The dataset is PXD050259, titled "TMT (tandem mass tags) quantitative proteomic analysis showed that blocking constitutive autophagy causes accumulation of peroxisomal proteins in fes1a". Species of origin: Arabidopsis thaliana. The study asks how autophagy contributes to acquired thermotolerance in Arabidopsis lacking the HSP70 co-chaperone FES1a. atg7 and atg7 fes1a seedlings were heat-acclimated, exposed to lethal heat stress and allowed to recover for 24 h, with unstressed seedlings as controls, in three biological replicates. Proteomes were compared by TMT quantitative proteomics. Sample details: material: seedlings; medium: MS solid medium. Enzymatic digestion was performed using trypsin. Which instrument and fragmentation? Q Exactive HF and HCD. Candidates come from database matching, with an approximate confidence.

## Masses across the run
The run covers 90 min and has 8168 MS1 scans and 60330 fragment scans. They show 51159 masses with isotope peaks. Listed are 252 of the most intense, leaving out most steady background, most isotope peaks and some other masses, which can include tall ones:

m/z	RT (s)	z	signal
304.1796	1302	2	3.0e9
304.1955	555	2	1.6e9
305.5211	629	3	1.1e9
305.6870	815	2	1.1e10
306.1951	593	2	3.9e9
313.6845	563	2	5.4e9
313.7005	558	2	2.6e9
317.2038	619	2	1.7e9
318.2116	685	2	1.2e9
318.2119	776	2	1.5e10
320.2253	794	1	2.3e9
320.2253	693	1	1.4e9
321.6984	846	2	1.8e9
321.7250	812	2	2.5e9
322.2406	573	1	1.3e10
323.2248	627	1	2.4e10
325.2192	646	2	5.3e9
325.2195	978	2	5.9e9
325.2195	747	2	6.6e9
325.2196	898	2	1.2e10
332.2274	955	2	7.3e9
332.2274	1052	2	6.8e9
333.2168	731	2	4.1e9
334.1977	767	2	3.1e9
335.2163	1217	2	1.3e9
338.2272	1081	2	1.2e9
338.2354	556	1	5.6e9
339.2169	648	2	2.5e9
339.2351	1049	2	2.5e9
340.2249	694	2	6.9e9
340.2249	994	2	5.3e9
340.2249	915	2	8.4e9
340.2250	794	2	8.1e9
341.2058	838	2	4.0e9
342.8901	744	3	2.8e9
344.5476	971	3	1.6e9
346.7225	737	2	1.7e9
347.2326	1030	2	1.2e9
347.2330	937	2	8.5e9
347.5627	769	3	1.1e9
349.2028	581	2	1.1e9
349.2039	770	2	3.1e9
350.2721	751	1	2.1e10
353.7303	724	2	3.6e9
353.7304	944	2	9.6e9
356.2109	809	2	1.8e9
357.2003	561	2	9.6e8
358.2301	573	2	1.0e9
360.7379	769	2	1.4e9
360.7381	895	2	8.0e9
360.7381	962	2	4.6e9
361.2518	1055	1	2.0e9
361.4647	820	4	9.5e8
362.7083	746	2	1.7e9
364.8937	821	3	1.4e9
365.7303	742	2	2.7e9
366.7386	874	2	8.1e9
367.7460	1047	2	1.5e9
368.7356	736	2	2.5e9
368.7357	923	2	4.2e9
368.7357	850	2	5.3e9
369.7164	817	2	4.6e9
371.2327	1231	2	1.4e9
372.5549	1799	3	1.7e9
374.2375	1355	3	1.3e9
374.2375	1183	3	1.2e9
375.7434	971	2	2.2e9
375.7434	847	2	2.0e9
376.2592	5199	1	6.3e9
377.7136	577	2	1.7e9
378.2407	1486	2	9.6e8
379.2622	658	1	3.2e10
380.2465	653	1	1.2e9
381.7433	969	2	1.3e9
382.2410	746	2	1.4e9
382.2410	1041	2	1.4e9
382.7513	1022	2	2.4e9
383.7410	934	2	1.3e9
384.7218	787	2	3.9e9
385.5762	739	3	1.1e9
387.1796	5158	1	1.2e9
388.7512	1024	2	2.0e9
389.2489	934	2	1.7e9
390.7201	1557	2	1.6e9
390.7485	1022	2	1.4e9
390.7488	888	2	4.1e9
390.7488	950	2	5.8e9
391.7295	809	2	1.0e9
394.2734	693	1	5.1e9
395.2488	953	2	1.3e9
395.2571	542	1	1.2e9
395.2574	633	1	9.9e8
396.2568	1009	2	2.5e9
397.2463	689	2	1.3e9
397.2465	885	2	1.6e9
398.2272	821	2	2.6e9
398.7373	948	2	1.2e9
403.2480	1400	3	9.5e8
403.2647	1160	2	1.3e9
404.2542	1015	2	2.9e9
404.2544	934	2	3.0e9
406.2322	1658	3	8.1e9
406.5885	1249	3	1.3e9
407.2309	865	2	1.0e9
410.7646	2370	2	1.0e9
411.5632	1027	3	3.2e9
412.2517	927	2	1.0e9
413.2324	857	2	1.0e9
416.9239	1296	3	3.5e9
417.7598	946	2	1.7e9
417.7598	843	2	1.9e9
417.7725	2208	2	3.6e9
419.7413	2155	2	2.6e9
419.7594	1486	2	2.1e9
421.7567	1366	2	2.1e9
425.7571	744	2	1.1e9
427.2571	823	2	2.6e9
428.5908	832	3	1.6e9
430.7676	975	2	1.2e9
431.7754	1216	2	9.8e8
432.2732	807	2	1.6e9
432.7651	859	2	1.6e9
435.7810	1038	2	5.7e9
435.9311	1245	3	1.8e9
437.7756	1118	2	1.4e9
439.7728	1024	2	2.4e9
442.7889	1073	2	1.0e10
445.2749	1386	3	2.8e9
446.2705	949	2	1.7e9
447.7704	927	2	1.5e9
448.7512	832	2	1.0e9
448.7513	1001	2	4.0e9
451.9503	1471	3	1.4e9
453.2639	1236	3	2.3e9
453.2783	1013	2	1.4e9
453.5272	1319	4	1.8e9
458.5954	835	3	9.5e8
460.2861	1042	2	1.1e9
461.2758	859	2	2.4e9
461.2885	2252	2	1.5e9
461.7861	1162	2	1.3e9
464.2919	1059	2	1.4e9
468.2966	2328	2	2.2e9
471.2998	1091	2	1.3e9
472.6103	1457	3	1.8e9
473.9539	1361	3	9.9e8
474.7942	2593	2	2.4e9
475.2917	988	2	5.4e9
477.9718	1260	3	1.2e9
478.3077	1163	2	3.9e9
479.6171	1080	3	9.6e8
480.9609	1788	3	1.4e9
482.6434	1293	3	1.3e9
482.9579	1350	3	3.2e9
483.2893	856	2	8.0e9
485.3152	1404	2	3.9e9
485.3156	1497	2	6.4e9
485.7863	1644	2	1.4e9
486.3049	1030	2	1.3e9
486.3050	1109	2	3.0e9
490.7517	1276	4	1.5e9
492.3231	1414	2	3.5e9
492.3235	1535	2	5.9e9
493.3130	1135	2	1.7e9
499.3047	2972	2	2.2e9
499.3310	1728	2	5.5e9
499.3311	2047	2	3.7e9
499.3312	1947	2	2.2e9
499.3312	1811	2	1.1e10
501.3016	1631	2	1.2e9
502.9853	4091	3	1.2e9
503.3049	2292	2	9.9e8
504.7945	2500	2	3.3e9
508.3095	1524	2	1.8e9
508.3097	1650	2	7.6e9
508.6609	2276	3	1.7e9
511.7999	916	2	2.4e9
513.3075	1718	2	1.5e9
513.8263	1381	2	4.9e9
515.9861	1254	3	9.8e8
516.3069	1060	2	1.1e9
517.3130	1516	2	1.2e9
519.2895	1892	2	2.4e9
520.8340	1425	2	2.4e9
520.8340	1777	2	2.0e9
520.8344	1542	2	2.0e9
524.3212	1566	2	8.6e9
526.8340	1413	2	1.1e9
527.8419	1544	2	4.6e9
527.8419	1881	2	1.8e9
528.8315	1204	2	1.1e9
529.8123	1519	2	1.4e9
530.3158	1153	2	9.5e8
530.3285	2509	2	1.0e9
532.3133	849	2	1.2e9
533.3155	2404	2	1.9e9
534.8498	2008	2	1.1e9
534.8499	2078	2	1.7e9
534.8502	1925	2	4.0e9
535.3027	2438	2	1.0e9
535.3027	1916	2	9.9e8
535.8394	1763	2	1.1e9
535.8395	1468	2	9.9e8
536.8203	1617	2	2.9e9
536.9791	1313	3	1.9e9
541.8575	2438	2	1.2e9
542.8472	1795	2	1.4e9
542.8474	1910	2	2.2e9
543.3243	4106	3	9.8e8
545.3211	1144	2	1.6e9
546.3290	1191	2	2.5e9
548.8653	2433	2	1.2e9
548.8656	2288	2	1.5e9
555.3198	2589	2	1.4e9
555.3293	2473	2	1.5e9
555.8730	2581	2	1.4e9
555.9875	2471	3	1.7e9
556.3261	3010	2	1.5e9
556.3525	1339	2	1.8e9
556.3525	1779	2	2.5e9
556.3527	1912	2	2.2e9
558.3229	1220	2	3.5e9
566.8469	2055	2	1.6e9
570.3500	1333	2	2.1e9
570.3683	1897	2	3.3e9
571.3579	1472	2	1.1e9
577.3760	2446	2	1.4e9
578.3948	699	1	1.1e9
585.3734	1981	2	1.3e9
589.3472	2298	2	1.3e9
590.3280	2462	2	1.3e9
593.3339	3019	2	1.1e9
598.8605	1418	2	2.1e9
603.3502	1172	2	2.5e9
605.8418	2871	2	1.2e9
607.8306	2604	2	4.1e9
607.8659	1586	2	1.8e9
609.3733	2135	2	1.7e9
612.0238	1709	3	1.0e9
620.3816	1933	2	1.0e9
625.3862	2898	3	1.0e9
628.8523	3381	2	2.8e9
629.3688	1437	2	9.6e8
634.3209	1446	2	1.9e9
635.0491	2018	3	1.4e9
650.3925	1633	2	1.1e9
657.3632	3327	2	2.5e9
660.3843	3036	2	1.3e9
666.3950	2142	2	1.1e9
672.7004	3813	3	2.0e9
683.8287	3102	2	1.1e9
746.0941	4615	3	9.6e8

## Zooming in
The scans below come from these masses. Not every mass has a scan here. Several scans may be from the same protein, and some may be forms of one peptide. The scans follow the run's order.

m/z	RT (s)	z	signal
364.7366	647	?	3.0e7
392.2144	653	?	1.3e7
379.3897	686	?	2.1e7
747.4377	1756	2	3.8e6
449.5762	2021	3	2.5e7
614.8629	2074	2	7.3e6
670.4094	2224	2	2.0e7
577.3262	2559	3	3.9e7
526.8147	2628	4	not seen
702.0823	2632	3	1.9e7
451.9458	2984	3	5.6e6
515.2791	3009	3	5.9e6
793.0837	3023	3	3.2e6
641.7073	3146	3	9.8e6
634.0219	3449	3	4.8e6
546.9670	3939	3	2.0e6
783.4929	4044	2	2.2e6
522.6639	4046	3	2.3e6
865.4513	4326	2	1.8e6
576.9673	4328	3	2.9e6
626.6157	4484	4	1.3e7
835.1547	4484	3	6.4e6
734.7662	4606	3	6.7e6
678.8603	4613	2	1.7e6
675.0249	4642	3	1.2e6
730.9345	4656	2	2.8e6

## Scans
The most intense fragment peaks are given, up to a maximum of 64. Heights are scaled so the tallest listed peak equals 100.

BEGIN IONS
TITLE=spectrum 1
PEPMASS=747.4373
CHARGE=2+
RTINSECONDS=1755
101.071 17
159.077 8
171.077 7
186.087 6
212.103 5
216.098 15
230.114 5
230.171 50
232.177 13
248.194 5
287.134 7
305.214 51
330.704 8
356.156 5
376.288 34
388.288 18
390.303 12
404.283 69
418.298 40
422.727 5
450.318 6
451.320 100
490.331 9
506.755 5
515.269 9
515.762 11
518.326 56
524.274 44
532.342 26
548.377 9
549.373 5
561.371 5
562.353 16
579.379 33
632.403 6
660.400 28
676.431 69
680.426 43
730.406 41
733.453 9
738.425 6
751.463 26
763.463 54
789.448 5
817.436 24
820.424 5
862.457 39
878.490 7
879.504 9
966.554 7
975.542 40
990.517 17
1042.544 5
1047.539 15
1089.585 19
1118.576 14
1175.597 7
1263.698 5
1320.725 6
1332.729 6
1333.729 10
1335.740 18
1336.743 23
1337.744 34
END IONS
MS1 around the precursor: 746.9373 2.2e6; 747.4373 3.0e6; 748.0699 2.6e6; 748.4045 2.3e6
Proposed peptides:
#1 [TMTpro]-VNPDSPQK[TMTpro] isolated at M+1 (prob. 0.99)
Source protein: 5-formyltetrahydrofolate cyclo-ligase-like protein COG0212 (COG0212, Q9SRE0)
Fragment ions: 451.320 -> y_1; 676.431 -> y_3; 404.283 -> b_1; 518.326 -> b_2; 763.463 -> y_4; 305.214 -> tag ion; 730.406 -> b_4; 975.542 -> y_6; 376.288 -> a_1; 579.379 -> y_2; 817.436 -> b_5; 1089.585 -> y_7; 101.071 -> imm(Q); 562.353 -> y_2-NH3; 490.331 -> a_2; 878.490 -> y_5; 738.425 -> parent-NH3++; 561.371 -> y_2-H2O; 789.448 -> a_5; 1042.544 -> b_7; 212.103 -> internal-NP

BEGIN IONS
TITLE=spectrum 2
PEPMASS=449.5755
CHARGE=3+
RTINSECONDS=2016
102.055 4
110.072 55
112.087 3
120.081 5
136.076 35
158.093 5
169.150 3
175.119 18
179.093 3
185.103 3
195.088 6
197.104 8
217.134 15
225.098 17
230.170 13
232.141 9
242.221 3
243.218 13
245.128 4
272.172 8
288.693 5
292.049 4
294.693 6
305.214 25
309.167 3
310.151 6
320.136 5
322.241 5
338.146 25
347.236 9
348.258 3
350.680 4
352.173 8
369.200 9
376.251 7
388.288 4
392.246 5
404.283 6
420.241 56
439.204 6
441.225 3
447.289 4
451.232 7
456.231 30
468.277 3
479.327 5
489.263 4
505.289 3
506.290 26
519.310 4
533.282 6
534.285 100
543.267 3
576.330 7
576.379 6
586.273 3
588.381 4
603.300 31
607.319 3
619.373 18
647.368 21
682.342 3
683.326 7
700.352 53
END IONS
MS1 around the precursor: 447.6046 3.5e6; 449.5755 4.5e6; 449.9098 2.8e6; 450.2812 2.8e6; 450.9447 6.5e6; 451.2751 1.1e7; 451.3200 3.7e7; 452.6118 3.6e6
Proposed peptides:
#1 [TMTpro]-DNIPFSHGR (prob. 0.99)
Source protein: Lectin-like protein At1g53070 (At1g53070, Q9LNN2)
Fragment ions: 534.285 -> b_2; 420.241 -> b_1; 110.072 -> imm(H); 700.352 -> y_6; 603.300 -> y_5; 456.231 -> y_4; 506.290 -> a_2; 305.214 -> tag ion; 647.368 -> b_3; 175.119 -> y_1; 619.373 -> a_3; 225.098 -> internal-SH; 217.134 -> internal-PF-CO; 369.200 -> y_3; 232.141 -> y_2; 352.173 -> y_3-NH3; 197.104 -> internal-SH-CO; 683.326 -> y_6-NH3; 439.204 -> y_4-NH3; 195.088 -> internal-HG; 120.081 -> imm(F); 158.093 -> y_1-NH3; 392.246 -> a_1; 245.128 -> internal-PF; 350.680 -> y_6++; 586.273 -> y_5-NH3; 112.087 -> imm(R-NH3); 185.103 -> y_3++; 682.342 -> y_6-H2O

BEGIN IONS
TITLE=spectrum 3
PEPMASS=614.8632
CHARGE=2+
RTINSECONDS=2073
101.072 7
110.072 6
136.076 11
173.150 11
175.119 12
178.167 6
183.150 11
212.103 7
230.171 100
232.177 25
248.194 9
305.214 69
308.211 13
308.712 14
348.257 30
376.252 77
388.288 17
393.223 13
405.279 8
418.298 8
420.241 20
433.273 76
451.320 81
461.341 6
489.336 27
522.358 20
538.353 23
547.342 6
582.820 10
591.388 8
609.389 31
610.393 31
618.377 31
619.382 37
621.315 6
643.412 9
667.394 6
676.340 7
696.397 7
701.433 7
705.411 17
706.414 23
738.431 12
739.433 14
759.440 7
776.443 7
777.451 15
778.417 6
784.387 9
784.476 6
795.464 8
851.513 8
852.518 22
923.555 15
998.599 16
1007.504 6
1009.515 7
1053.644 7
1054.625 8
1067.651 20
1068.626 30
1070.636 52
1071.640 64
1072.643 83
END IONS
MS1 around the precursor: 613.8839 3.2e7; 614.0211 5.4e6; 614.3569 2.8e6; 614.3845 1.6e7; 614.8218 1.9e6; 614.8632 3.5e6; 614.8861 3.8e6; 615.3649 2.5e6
Proposed peptides: not identified

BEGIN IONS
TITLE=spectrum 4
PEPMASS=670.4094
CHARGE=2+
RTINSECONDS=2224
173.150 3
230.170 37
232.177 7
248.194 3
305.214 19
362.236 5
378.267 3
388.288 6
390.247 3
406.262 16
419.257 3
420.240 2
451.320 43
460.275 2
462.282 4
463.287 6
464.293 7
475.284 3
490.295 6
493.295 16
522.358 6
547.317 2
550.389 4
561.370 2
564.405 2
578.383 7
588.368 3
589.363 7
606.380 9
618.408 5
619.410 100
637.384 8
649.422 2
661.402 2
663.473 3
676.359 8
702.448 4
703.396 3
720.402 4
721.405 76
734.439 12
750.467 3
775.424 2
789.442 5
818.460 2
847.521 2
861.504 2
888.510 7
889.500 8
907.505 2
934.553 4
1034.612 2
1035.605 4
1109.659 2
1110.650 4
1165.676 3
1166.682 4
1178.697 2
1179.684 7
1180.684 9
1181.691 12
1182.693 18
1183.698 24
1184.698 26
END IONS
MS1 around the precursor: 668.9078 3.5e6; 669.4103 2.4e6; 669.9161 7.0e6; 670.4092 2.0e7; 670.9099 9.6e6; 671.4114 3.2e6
Proposed peptides:
#1 [TMTpro]-TSIDPAK[TMTpro] (prob. 0.99)
Source protein: Protein TIC 21, chloroplastic (TIC21, Q9SHU7)
Fragment ions: 619.410 -> y_3; 721.405 -> b_4; 451.320 -> y_1; 305.214 -> tag ion; 406.262 -> b_1; 493.295 -> b_2; 734.439 -> y_4; 606.380 -> b_3; 889.500 -> b_6; 578.383 -> a_3; 522.358 -> y_2; 934.553 -> y_6; 378.267 -> a_1; 475.284 -> b_2-H2O; 588.368 -> b_3-H2O; 703.396 -> b_4-H2O; 661.402 -> parent-H2O++; 847.521 -> y_5; 818.460 -> b_5; 861.504 -> a_6
Probable co-eluting peptide: [TMTpro]-NAVEAVK[TMTpro]/2 at m/z 669.92, with 490.295 -> b_2; 550.389 -> y_2; 589.363 -> b_3; 750.467 -> y_4; 789.442 -> b_5; 888.510 -> b_6

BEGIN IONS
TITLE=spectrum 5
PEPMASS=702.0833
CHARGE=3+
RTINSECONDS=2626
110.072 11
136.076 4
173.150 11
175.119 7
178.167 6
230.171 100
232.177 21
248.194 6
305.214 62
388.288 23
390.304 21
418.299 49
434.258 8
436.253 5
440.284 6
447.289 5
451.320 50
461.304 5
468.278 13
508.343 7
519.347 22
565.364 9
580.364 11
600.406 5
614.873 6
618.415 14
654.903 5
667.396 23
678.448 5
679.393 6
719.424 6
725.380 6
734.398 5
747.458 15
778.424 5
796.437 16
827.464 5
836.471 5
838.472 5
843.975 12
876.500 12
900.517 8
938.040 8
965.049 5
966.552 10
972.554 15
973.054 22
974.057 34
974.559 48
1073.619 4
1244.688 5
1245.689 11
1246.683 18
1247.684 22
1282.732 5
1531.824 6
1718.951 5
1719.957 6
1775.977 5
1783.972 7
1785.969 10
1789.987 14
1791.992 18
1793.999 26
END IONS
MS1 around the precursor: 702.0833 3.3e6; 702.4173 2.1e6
Proposed peptides:
#1 [TMTpro]-LTVEEK[TMTpro]ESEK[TMTpro] (prob. 0.99)
Source protein: Ran-binding protein 1 homolog b (RANBP1B, Q8RWG8)
Fragment ions: 305.214 -> tag ion; 451.320 -> y_1; 418.299 -> b_1; 667.396 -> y_3; 519.347 -> b_2; 390.304 -> a_1; 796.437 -> y_4; 747.458 -> b_4; 618.415 -> b_3; 843.975 -> y_9++; 876.500 -> b_5; 580.364 -> y_2; 719.424 -> b_7++; 614.873 -> y_5++; 679.393 -> y_6++; 654.903 -> b_6++; 827.464 -> b_9++; 600.406 -> b_3-H2O; 778.424 -> y_4-H2O

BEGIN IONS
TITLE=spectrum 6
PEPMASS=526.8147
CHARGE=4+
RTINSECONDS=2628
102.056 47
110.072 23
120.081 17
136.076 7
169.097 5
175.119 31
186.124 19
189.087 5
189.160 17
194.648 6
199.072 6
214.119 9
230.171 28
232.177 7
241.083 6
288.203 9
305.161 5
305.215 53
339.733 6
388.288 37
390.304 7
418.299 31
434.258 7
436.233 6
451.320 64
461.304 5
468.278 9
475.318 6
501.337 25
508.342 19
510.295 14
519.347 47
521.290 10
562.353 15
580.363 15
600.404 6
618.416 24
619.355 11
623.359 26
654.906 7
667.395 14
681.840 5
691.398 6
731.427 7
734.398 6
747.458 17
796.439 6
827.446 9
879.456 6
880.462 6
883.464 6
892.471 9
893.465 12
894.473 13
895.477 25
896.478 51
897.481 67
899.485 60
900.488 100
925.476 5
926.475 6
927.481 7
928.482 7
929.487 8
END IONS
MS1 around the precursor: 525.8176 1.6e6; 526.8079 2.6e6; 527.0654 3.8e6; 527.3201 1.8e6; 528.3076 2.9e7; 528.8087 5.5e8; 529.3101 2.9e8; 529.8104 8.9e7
Same neutral mass as scan 5, in a different charge state and at about the same time. The peaks in common include that scan's b_2, b_3, b_4, b_6++, y_1, y_2, y_3 and y_4.
Proposed peptides:
#1 [TMTpro]-LTVEEK[TMTpro]ESEK[TMTpro] (prob. 0.99)
Source protein: Ran-binding protein 1 homolog b (RANBP1B, Q8RWG8)
Fragment ions: 451.320 -> y_1; 305.215 -> tag ion; 102.056 -> imm(E); 519.347 -> b_2; 418.299 -> b_1; 501.337 -> b_2-H2O; 618.416 -> b_3; 747.458 -> b_4; 580.363 -> y_2; 562.353 -> y_2-H2O; 667.395 -> y_3; 654.906 -> b_6++; 390.304 -> a_1; 691.398 -> internal-EEK[TMTpro]; 600.404 -> b_3-H2O; 796.439 -> y_4

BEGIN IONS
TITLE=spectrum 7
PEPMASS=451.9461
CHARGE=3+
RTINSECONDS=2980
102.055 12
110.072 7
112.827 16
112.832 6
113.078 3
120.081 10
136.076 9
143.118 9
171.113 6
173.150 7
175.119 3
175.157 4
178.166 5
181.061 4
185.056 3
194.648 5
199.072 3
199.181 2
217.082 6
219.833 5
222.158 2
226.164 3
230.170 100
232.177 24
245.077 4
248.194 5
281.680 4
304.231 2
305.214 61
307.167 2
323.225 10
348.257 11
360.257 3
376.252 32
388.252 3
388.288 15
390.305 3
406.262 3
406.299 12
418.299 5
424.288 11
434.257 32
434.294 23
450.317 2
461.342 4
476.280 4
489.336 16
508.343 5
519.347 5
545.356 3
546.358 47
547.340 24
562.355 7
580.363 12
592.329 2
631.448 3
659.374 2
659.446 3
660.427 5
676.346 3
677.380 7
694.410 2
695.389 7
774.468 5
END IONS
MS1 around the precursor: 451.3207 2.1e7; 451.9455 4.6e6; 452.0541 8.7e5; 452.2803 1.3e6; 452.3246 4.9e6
Proposed peptides:
#1 [TMTpro]-AIGLDEK[TMTpro] (prob. 0.50)
#2 [TMTpro]-AIGIDEK[TMTpro] (prob. 0.50)
Mass alone cannot separate the I and L versions.
Source protein: 5-formyltetrahydrofolate cyclo-ligase-like protein COG0212 (COG0212, Q9SRE0)
Fragment ions, taking the likeliest candidate: 305.214 -> tag ion; 546.358 -> b_3; 376.252 -> b_1; 434.294 -> y_1-NH3; 489.336 -> b_2; 580.363 -> y_2; 102.055 -> imm(E); 348.257 -> a_1; 695.389 -> y_3; 677.380 -> y_3-H2O; 562.355 -> y_2-H2O; 774.468 -> b_5; 281.680 -> y_2-H2O++; 461.342 -> a_2; 226.164 -> y_1++; 631.448 -> a_4; 659.446 -> b_4

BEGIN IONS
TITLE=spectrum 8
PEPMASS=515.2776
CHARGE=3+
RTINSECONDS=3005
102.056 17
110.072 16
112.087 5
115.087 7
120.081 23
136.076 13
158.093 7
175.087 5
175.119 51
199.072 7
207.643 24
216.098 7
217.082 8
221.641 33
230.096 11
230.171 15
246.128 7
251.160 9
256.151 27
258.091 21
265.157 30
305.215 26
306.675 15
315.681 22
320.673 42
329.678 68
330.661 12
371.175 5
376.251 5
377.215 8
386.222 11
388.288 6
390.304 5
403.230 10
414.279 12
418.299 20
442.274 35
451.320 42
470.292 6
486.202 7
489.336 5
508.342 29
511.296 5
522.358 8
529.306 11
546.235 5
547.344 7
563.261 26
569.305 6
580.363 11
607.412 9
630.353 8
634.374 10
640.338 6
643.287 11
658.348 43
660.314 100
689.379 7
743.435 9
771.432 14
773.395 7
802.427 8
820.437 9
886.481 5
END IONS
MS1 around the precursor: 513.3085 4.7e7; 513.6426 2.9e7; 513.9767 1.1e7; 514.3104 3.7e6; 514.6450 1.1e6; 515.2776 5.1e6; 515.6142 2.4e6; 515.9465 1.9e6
Proposed peptides:
#1 [TMTpro]-HSEIIPC[Carbamidomethyl]LDR (prob. 0.65)
#2 [TMTpro]-HSELIPC[Carbamidomethyl]LDR (prob. 0.35)
Mass alone cannot separate the I and L versions.
Source protein: Probable methyltransferase PMT8 (At1g04430, Q940J9) (or a close relative)
Fragment ions, taking the likeliest candidate: 660.314 -> y_5; 329.678 -> b_3++; 175.119 -> y_1; 658.348 -> b_3; 320.673 -> b_3-H2O++; 442.274 -> b_1; 221.641 -> b_1++; 265.157 -> b_2++; 256.151 -> b_2-H2O++; 305.215 -> tag ion; 563.261 -> y_4; 258.091 -> internal-PC[Carbamidomethyl]; 102.056 -> imm(E); 110.072 -> imm(H); 771.432 -> b_4; 330.661 -> y_5++; 414.279 -> a_1; 529.306 -> b_2; 643.287 -> y_5-NH3; 230.096 -> internal-PC[Carbamidomethyl]-CO; 386.222 -> b_4++; 403.230 -> y_3; 743.435 -> a_4; 217.082 -> internal-SE; 630.353 -> a_3; 377.215 -> b_4-H2O++; 158.093 -> y_1-NH3; 199.072 -> internal-SE-H2O; 773.395 -> y_6; 486.202 -> internal-PC[Carbamidomethyl]LD; 640.338 -> b_3-H2O; 886.481 -> y_7; 371.175 -> internal-IPC[Carbamidomethyl]; 546.235 -> y_4-NH3; 511.296 -> b_2-H2O; 112.087 -> imm(R-NH3)

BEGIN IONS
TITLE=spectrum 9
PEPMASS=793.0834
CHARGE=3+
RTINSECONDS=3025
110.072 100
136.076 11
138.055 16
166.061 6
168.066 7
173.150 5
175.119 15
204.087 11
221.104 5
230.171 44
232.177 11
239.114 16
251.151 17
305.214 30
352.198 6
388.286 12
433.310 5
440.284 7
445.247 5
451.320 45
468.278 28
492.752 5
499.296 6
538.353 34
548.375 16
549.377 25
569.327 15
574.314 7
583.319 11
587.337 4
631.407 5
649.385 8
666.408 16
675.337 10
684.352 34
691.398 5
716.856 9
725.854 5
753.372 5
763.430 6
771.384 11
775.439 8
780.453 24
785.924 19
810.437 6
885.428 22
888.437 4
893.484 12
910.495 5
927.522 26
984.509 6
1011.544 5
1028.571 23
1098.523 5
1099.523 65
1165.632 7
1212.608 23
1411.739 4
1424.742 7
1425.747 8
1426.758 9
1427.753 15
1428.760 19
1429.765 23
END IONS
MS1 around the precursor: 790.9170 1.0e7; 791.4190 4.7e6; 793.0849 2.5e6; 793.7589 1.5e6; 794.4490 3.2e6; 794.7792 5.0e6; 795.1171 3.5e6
Proposed peptides: not identified

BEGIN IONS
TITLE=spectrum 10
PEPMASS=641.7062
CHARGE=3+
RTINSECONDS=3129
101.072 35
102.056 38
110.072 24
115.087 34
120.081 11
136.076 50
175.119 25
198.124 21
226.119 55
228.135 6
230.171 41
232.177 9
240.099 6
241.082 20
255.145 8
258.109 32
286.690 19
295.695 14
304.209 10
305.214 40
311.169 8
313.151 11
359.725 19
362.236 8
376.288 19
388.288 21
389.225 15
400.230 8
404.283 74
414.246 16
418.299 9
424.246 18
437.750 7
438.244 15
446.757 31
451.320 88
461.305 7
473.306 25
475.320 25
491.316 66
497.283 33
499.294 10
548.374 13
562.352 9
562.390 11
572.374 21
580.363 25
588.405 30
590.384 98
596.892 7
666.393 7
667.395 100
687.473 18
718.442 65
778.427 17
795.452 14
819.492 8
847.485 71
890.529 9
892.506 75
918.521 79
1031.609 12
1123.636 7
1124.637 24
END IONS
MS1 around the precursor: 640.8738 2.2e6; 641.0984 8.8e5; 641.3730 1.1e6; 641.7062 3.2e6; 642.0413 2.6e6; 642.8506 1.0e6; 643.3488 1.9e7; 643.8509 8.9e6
Proposed peptides:
#1 [TMTpro]-VSVQEAIPQSEK[TMTpro] (prob. 0.99)
Source protein: Pentatricopeptide repeat-containing protein At4g16390, chloroplastic (P67, Q8GWE0)
Fragment ions: 667.395 -> y_3; 590.384 -> b_3; 451.320 -> y_1; 918.521 -> b_6; 892.506 -> y_5; 404.283 -> b_1; 847.485 -> b_5; 491.316 -> b_2; 718.442 -> b_4; 226.119 -> internal-PQ; 305.214 -> tag ion; 102.056 -> imm(E); 101.072 -> imm(Q); 258.109 -> internal-QE; 446.757 -> y_5++; 473.306 -> b_2-H2O; 580.363 -> y_2; 198.124 -> internal-PQ-CO; 572.374 -> b_3-H2O; 376.288 -> a_1; 778.427 -> y_4-NH3; 389.225 -> y_4-H2O++; 438.244 -> y_5-NH3++; 795.452 -> y_4; 1031.609 -> b_7; 313.151 -> internal-PQS; 562.390 -> a_3; 890.529 -> a_6; 562.352 -> y_2-H2O; 819.492 -> a_5; 437.750 -> y_5-H2O++; 240.099 -> internal-QE-H2O; 228.135 -> internal-VQ

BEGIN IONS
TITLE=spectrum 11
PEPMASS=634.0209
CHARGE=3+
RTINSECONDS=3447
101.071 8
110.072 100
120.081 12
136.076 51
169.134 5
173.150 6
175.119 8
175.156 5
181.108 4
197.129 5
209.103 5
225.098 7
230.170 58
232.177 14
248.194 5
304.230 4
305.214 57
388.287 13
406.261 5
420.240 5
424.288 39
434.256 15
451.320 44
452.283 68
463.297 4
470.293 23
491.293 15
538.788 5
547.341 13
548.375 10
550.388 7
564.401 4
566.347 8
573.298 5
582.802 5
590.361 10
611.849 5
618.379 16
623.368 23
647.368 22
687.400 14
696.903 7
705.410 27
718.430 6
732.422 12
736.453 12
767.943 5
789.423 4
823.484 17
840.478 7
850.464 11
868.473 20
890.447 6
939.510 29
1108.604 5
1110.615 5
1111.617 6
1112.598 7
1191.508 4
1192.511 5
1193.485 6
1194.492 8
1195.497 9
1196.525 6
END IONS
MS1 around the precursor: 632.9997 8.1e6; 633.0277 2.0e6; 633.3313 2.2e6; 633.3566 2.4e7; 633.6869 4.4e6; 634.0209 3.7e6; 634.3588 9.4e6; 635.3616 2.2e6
Proposed peptides:
#1 [TMTpro]-ELASYAHSLGDK[TMTpro] isolated at M+1 (prob. 0.99)
Source protein: CRM domain-containing protein (AN1_LOCUS20767, A0A654FWU6)
Fragment ions: 110.072 -> imm(H); 305.214 -> tag ion; 136.076 -> imm(Y); 451.320 -> y_1; 939.510 -> b_6; 705.410 -> b_4; 623.368 -> y_3; 868.473 -> b_5; 823.484 -> y_5; 618.379 -> b_3; 434.256 -> b_1; 687.400 -> b_4-H2O; 547.341 -> b_2; 736.453 -> y_4; 850.464 -> b_5-H2O; 566.347 -> y_2; 225.098 -> internal-HS; 840.478 -> a_5; 406.261 -> a_1; 573.298 -> b_8-H2O++; 209.103 -> internal-AH; 538.788 -> b_7++; 181.108 -> internal-AH-CO

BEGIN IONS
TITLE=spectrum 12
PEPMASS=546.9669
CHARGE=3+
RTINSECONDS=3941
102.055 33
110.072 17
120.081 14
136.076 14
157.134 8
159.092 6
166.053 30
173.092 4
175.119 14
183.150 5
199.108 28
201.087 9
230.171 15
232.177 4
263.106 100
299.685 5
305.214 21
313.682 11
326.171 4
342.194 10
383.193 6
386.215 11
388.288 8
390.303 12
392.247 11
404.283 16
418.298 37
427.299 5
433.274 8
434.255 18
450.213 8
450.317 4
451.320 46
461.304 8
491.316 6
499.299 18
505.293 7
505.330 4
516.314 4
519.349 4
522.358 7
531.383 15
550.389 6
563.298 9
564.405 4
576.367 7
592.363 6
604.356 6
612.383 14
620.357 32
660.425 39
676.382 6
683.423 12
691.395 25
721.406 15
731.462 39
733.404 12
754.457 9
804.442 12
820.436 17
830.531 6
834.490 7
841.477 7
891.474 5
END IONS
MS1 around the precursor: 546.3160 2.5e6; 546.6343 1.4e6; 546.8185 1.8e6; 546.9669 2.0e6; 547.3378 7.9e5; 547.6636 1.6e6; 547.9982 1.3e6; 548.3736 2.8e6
Proposed peptides:
#1 [TMTpro]-VSEAEAALLQM[Oxidation]R isolated at M+1 (prob. 0.99)
Source protein: Pentatricopeptide repeat-containing protein At4g16390, chloroplastic (P67, Q8GWE0)
Fragment ions: 102.055 -> imm(E); 620.357 -> b_3; 691.395 -> b_4; 305.214 -> tag ion; 499.299 -> y_4-CH4SO; 820.436 -> b_5; 404.283 -> b_1; 175.119 -> y_1; 612.383 -> y_5-CH4SO; 683.423 -> y_6-CH4SO; 386.215 -> y_3-CH4SO; 563.298 -> y_4; 754.457 -> y_7-CH4SO; 450.213 -> y_3; 491.316 -> b_2; 592.363 -> a_3; 676.382 -> y_5; 891.474 -> b_6

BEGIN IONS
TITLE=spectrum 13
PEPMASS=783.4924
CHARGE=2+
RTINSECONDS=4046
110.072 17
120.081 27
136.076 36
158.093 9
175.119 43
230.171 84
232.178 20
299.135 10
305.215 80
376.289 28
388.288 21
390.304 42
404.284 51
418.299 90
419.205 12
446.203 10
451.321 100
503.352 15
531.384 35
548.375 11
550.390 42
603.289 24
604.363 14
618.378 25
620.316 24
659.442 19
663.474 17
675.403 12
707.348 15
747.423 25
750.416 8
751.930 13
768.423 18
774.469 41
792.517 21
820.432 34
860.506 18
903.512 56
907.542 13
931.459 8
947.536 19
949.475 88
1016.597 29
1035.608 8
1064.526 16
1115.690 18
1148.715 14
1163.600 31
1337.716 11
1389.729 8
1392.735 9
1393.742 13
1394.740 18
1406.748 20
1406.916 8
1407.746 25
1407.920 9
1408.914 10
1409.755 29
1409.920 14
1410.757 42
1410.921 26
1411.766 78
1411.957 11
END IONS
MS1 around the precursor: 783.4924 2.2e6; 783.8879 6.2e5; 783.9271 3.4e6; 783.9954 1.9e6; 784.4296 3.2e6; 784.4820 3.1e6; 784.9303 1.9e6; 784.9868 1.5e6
Proposed peptides:
#1 [TMTpro]-ILQDEIVK[TMTpro] (prob. 0.99)
Source protein: Cathepsin B-like protease 3 (CATHB3, Q94K85)
Fragment ions: 451.321 -> y_1; 418.299 -> b_1; 305.215 -> tag ion; 903.512 -> b_5; 550.390 -> y_2; 390.304 -> a_1; 774.469 -> b_4; 531.384 -> b_2; 1016.597 -> b_6; 792.517 -> y_4; 659.442 -> b_3; 663.474 -> y_3; 907.542 -> y_5; 1035.608 -> y_6
Probable co-eluting peptide: [TMTpro]-VVDELSPSNFR/2 at m/z 783.93, with 175.119 -> y_1; 503.352 -> b_2; 618.378 -> b_3; 620.316 -> y_5; 707.348 -> y_6; 747.423 -> b_4; 820.432 -> y_7; 860.506 -> b_5; 947.536 -> b_6; 949.475 -> y_8; 1392.735 -> b_10

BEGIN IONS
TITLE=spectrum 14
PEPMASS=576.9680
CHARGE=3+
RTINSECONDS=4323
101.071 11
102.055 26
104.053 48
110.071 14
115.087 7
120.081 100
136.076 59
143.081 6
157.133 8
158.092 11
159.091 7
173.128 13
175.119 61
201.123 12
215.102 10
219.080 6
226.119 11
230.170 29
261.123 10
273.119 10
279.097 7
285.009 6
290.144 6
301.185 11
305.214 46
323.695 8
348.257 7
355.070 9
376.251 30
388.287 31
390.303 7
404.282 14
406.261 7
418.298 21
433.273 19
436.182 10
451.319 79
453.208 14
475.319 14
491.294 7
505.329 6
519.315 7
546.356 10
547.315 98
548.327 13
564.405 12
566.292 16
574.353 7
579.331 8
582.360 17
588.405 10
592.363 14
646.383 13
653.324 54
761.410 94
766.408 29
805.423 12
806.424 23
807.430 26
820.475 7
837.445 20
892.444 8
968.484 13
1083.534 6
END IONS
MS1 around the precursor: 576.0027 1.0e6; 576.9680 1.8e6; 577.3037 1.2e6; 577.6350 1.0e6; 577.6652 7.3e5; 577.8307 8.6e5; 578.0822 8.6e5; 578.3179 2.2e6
Proposed peptides:
#1 [TMTpro]-AGNVDMALSLYDR (prob. 0.99)
Source protein: Pentatricopeptide repeat-containing protein At4g16390, chloroplastic (P67, Q8GWE0)
Fragment ions: 547.315 -> b_3; 761.410 -> b_5; 175.119 -> y_1; 136.076 -> imm(Y); 653.324 -> y_5; 104.053 -> imm(M); 305.214 -> tag ion; 376.251 -> b_1; 766.408 -> y_6; 837.445 -> y_7; 433.273 -> b_2; 566.292 -> y_4; 453.208 -> y_3; 646.383 -> b_4; 968.484 -> y_8; 173.128 -> internal-LS-CO; 201.123 -> internal-LS; 158.092 -> y_1-NH3; 273.119 -> y_2-NH3; 436.182 -> y_3-NH3; 215.102 -> internal-VD; 892.444 -> b_6; 519.315 -> a_3; 279.097 -> internal-YD; 348.257 -> a_1; 290.144 -> y_2

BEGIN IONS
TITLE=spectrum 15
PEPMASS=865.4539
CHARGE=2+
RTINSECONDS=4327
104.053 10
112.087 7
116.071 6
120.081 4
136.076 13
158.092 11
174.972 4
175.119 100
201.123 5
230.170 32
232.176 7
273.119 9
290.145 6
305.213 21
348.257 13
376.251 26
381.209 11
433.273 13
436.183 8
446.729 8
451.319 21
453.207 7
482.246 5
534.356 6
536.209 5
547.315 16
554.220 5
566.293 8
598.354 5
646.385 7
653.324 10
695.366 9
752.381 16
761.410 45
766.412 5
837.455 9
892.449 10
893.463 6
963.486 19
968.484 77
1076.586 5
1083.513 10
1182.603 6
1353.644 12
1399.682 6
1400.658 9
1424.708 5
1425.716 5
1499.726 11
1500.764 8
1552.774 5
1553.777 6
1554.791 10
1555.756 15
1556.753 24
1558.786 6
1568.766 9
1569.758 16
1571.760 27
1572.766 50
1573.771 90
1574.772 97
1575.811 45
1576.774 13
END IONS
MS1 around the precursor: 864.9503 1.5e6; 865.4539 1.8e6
Proposed peptides:
#1 [TMTpro]-AGNVDMALSLYDR isolated at M+1 (prob. 0.99)
Source protein: Pentatricopeptide repeat-containing protein At4g16390, chloroplastic (P67, Q8GWE0)
Fragment ions: 175.119 -> y_1; 968.484 -> y_8; 761.410 -> b_5; 376.251 -> b_1; 305.213 -> tag ion; 963.486 -> b_7; 547.315 -> b_3; 433.273 -> b_2; 136.076 -> imm(Y); 348.257 -> a_1; 1353.644 -> y_12; 158.092 -> y_1-NH3; 892.449 -> b_6; 653.324 -> y_5; 1554.791 -> b_12; 1083.513 -> y_9; 104.053 -> imm(M); 273.119 -> y_2-NH3; 566.293 -> y_4; 436.183 -> y_3-NH3; 646.385 -> b_4; 453.207 -> y_3; 112.087 -> imm(R-NH3); 290.145 -> y_2; 766.412 -> y_6; 201.123 -> internal-LS

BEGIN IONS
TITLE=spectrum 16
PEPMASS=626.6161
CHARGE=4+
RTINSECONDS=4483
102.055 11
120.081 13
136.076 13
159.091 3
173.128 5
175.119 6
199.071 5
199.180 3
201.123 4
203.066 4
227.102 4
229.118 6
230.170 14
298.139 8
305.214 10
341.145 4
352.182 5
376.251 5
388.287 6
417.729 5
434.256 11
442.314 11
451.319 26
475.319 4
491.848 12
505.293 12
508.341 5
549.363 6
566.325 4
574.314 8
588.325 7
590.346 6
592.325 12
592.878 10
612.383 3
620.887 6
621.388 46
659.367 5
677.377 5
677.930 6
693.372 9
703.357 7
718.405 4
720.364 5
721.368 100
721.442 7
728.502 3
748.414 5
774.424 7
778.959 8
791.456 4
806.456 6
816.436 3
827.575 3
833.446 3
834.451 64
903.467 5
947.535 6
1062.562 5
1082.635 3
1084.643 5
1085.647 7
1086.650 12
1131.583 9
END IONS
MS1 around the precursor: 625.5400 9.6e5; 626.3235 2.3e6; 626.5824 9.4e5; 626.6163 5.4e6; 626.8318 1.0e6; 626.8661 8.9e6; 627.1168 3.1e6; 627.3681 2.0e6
Proposed peptides:
#1 [TMTpro]-EASELIDSIGSDVK[TMTpro]K[TMTpro] (prob. 0.99)
Source protein: Pentatricopeptide repeat-containing protein At4g16390, chloroplastic (P67, Q8GWE0)
Fragment ions: 721.368 -> b_4; 834.451 -> b_5; 621.388 -> y_6++; 451.319 -> y_1; 491.848 -> y_3++; 592.325 -> b_3; 505.293 -> b_2; 442.314 -> y_2++; 434.256 -> b_1; 102.055 -> imm(E); 592.878 -> y_5++; 305.214 -> tag ion; 1131.583 -> b_8-H2O; 693.372 -> a_4; 778.959 -> y_9++; 574.314 -> b_3-H2O; 721.442 -> y_8++; 703.357 -> b_4-H2O; 549.363 -> y_4++; 229.118 -> internal-ID; 806.456 -> a_5; 947.535 -> b_6; 677.930 -> y_7++; 173.128 -> internal-SI-CO; 1062.562 -> b_7; 201.123 -> internal-SI; 203.066 -> internal-DS; 816.436 -> b_5-H2O; 612.383 -> y_6-H2O++
Probable co-eluting peptide: [TMTpro]-AVDSAANVQPENVESVWNLR/4 at m/z 626.33, with 175.119 -> y_1; 475.319 -> b_2; 588.325 -> y_4; 590.346 -> b_3; 677.377 -> b_4; 748.414 -> b_5; 774.424 -> y_6; 903.467 -> y_7

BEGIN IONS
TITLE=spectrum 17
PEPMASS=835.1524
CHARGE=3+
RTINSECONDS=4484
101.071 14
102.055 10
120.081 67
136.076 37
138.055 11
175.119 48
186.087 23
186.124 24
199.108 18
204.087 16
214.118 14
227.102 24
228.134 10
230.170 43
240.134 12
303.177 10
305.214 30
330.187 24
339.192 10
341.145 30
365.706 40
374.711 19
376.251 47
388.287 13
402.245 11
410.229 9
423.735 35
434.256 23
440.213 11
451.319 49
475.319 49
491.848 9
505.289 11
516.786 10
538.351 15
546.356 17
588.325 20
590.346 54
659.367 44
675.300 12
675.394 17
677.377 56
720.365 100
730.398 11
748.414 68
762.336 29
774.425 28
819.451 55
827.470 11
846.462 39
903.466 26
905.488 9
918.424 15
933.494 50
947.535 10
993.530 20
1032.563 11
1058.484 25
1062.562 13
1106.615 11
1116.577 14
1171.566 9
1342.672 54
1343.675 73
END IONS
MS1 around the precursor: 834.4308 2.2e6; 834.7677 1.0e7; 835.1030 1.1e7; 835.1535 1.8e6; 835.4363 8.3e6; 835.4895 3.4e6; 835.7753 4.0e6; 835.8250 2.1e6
Same neutral mass as scan 16, at another charge and at about the same time. Shared peaks include scan 16's b_1, b_2, b_6, b_7, y_1 and y_3++.
Proposed peptides:
#1 [TMTpro]-EASELIDSIGSDVK[TMTpro]K[TMTpro] (prob. 0.90)
Source protein: Pentatricopeptide repeat-containing protein At4g16390, chloroplastic (P67, Q8GWE0)
Fragment ions: 451.319 -> y_1; 305.214 -> tag ion; 434.256 -> b_1; 1062.562 -> b_7; 505.289 -> b_2; 947.535 -> b_6; 102.055 -> imm(E); 491.848 -> y_3++
Probable co-eluting peptide: [TMTpro]-AVDSAANVQPENVESVWNLR/3 at m/z 834.77, with 175.119 -> y_1; 402.245 -> y_3; 475.319 -> b_2; 588.325 -> y_4; 590.346 -> b_3; 677.377 -> b_4; 748.414 -> b_5; 774.425 -> y_6; 819.451 -> b_6; 903.466 -> y_7; 933.494 -> b_7; 1032.563 -> b_8; 1116.577 -> y_9; 1342.672 -> y_11

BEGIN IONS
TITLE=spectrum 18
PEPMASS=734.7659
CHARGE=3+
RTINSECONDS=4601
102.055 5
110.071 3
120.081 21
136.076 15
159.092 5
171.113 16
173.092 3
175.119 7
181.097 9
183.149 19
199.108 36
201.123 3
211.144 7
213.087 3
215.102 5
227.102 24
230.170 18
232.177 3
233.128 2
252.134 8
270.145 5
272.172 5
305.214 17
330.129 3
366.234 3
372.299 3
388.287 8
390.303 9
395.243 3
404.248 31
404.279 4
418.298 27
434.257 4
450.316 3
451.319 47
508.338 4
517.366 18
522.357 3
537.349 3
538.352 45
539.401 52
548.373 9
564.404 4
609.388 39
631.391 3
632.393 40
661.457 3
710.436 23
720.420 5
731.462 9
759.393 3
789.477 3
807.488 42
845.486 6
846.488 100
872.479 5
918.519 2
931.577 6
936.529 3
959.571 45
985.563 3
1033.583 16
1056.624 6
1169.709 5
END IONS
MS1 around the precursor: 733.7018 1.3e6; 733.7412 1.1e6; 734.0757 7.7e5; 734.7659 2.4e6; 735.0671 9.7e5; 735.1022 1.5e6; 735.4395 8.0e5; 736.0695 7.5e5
Proposed peptides:
#1 [TMTpro]-LVDVDLPIPEPTASK[TMTpro] (prob. 0.99)
Source protein: Pentatricopeptide repeat-containing protein At4g16390, chloroplastic (P67, Q8GWE0)
Fragment ions: 846.488 -> b_5; 451.319 -> y_1; 959.571 -> b_6; 538.352 -> y_2; 807.488 -> y_5; 632.393 -> b_3; 609.388 -> y_3; 199.108 -> internal-PT; 404.248 -> y_5++; 418.298 -> b_1; 227.102 -> internal-PE; 710.436 -> y_4; 183.149 -> internal-LP-CO; 517.366 -> b_2; 305.214 -> tag ion; 1033.583 -> y_7; 171.113 -> internal-PT-CO; 731.462 -> b_4; 181.097 -> internal-PT-H2O; 390.303 -> a_1; 252.134 -> internal-PTA-H2O; 211.144 -> internal-LP; 1056.624 -> b_7; 931.577 -> a_6; 102.055 -> imm(E); 1169.709 -> b_8; 270.145 -> internal-PTA; 215.102 -> internal-VD; 173.092 -> internal-TA; 789.477 -> y_5-H2O; 330.129 -> internal-DVD; 395.243 -> y_5-H2O++; 936.529 -> y_6; 918.519 -> y_6-H2O

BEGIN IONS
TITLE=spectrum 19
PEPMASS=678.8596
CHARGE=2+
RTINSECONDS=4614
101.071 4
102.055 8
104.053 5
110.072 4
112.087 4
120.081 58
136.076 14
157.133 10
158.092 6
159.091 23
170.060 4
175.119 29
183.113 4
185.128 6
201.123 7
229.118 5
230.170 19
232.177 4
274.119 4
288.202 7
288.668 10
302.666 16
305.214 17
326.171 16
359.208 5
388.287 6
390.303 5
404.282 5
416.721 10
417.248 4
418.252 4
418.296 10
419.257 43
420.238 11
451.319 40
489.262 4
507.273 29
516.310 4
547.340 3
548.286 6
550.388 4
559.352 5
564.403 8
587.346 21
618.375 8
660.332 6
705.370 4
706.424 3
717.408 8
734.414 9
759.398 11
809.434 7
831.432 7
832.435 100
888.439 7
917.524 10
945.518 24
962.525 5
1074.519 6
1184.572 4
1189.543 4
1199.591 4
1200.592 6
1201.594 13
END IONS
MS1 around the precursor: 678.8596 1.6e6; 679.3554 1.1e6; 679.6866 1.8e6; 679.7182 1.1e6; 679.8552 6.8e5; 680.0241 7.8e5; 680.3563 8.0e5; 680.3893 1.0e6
Proposed peptides:
#1 [TMTpro]-LFDEMLER (prob. 0.95)
Source protein: Pentatricopeptide repeat-containing protein At4g16390, chloroplastic (P67, Q8GWE0)
Fragment ions: 120.081 -> imm(F); 175.119 -> y_1; 305.214 -> tag ion; 418.296 -> b_1; 102.055 -> imm(E); 809.434 -> b_4; 548.286 -> y_4; 158.092 -> y_1-NH3; 104.053 -> imm(M); 390.303 -> a_1; 112.087 -> imm(R-NH3); 417.248 -> y_3
Probable co-eluting peptide: [TMTpro]-NPAFLDWEVNEELR/3 at m/z 679.35, with 288.202 -> y_2; 516.310 -> b_2; 587.346 -> b_3; 660.332 -> y_5; 734.414 -> b_4; 759.398 -> y_6; 888.439 -> y_7; 962.525 -> b_6; 1074.519 -> y_8; 1189.543 -> y_9

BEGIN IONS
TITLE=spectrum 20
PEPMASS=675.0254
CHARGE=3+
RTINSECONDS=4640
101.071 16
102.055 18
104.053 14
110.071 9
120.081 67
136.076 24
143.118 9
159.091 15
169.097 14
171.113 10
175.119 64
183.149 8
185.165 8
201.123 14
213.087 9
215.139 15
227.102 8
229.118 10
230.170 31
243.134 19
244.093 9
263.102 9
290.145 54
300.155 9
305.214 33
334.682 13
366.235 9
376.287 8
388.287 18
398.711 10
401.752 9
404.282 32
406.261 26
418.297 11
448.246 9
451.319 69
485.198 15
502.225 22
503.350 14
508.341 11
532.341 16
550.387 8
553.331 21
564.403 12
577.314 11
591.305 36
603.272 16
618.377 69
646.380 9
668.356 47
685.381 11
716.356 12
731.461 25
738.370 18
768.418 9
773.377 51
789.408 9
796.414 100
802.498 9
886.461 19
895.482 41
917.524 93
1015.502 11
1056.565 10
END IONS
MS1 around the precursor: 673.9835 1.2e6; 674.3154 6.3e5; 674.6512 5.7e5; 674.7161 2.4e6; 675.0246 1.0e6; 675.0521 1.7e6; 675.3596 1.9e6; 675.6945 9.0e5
Proposed peptides:
#1 [TMTpro]-TFDQVLELGITPDDR (prob. 0.99)
Source protein: Pentatricopeptide repeat-containing protein At4g16390, chloroplastic (P67, Q8GWE0)
Fragment ions: 796.414 -> b_4; 120.081 -> imm(F); 175.119 -> y_1; 290.145 -> y_2; 773.377 -> y_7; 668.356 -> b_3; 895.482 -> b_5; 305.214 -> tag ion; 406.261 -> b_1; 502.225 -> y_4; 553.331 -> b_2; 886.461 -> y_8; 102.055 -> imm(E); 603.272 -> y_5; 101.071 -> imm(Q); 485.198 -> y_4-NH3; 716.356 -> y_6; 1015.502 -> y_9; 300.155 -> internal-ELG; 768.418 -> a_4

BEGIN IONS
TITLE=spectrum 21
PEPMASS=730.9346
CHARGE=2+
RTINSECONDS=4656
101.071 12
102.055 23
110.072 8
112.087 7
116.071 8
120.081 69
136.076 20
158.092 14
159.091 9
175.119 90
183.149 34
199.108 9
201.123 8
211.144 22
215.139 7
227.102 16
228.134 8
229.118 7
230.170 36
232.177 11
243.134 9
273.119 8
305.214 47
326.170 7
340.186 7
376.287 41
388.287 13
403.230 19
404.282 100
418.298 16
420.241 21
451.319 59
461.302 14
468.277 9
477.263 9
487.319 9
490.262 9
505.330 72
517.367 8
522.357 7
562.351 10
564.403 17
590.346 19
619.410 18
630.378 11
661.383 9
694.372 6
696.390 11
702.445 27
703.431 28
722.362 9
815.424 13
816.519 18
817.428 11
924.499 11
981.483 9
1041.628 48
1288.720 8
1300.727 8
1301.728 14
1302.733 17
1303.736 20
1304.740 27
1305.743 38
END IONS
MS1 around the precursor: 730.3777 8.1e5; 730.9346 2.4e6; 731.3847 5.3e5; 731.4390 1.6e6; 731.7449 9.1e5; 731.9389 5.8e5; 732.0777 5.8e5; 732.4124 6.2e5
Proposed peptides:
#1 [TMTpro]-DGLLLLELDR (prob. 0.65)
#2 [TMTpro]-DGILLLELDR (prob. 0.35)
Mass alone cannot separate the I and L versions.
Source protein: Probable methyltransferase PMT8 (At1g04430, Q940J9) (or a close relative)
Fragment ions, taking the likeliest candidate: 175.119 -> y_1; 1041.628 -> y_9; 305.214 -> tag ion; 703.431 -> b_4; 102.055 -> imm(E); 420.241 -> b_1; 403.230 -> y_3; 590.346 -> b_3; 816.519 -> b_5; 158.092 -> y_1-NH3; 562.351 -> a_3; 477.263 -> b_2; 273.119 -> y_2-NH3; 112.087 -> imm(R-NH3)

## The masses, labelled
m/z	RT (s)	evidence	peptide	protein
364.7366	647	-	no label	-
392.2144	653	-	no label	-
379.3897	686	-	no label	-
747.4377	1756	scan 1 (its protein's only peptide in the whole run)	[TMTpro]-VNPDSPQK[TMTpro] isolated at M+1	COG0212 (rests on one peptide)
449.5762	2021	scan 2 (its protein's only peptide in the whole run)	[TMTpro]-DNIPFSHGR	At1g53070 (rests on one peptide)
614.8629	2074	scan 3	no label	-
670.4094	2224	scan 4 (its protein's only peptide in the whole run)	[TMTpro]-TSIDPAK[TMTpro]	TIC21 (rests on one peptide)
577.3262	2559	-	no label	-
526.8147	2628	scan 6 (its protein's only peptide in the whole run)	[TMTpro]-LTVEEK[TMTpro]ESEK[TMTpro]	RANBP1B (rests on one peptide)
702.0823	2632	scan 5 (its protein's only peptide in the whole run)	[TMTpro]-LTVEEK[TMTpro]ESEK[TMTpro]	RANBP1B (rests on one peptide)
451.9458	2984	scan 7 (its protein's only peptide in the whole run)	[TMTpro]-AIGLDEK[TMTpro] (I or L uncertain)	COG0212 (rests on one peptide)
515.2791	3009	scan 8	[TMTpro]-HSEIIPC[Carbamidomethyl]LDR (I or L uncertain)	At1g04430 (or a close relative)
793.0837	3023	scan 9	no label	-
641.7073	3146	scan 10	[TMTpro]-VSVQEAIPQSEK[TMTpro]	P67
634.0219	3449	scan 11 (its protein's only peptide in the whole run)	[TMTpro]-ELASYAHSLGDK[TMTpro] isolated at M+1	CRM domain-containing protein (A0A654FWU6) (rests on one peptide)
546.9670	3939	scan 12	[TMTpro]-VSEAEAALLQM[Oxidation]R isolated at M+1	P67
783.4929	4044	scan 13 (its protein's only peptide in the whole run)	[TMTpro]-ILQDEIVK[TMTpro]	CATHB3 (rests on one peptide)
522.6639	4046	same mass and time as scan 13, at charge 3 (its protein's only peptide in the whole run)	[TMTpro]-ILQDEIVK[TMTpro]	CATHB3 (rests on one peptide)
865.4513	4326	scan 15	[TMTpro]-AGNVDMALSLYDR isolated at M+1	P67
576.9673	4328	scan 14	[TMTpro]-AGNVDMALSLYDR	P67
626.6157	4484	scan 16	[TMTpro]-EASELIDSIGSDVK[TMTpro]K[TMTpro]	P67
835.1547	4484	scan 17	[TMTpro]-EASELIDSIGSDVK[TMTpro]K[TMTpro]	P67
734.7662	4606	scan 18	[TMTpro]-LVDVDLPIPEPTASK[TMTpro]	P67
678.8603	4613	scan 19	[TMTpro]-LFDEMLER	P67
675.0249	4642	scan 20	[TMTpro]-TFDQVLELGITPDDR	P67
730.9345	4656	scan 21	[TMTpro]-DGLLLLELDR (I or L uncertain)	At1g04430 (or a close relative)

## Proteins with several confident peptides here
- Scans 1 and 7: 2 peptides of 5-formyltetrahydrofolate cyclo-ligase-like protein COG0212 (COG0212, Q9SRE0). These scans cover residues 146-153 and 206-212 of its 354 residues.
- Scans 8 and 21: 2 peptides of Probable methyltransferase PMT8 (At1g04430, Q940J9). These scans cover residues 91-100 and 296-305 of its 623 residues. Each could also come from a close relative.
- Scans 10, 12, 14, 15, 16, 17, 18, 19 and 20: 7 peptides of Pentatricopeptide repeat-containing protein At4g16390, chloroplastic (P67, Q8GWE0). These scans cover residues 57-68, 71-85, 197-204, 258-270, 437-448, 478-492 and 544-558 of its 702 residues.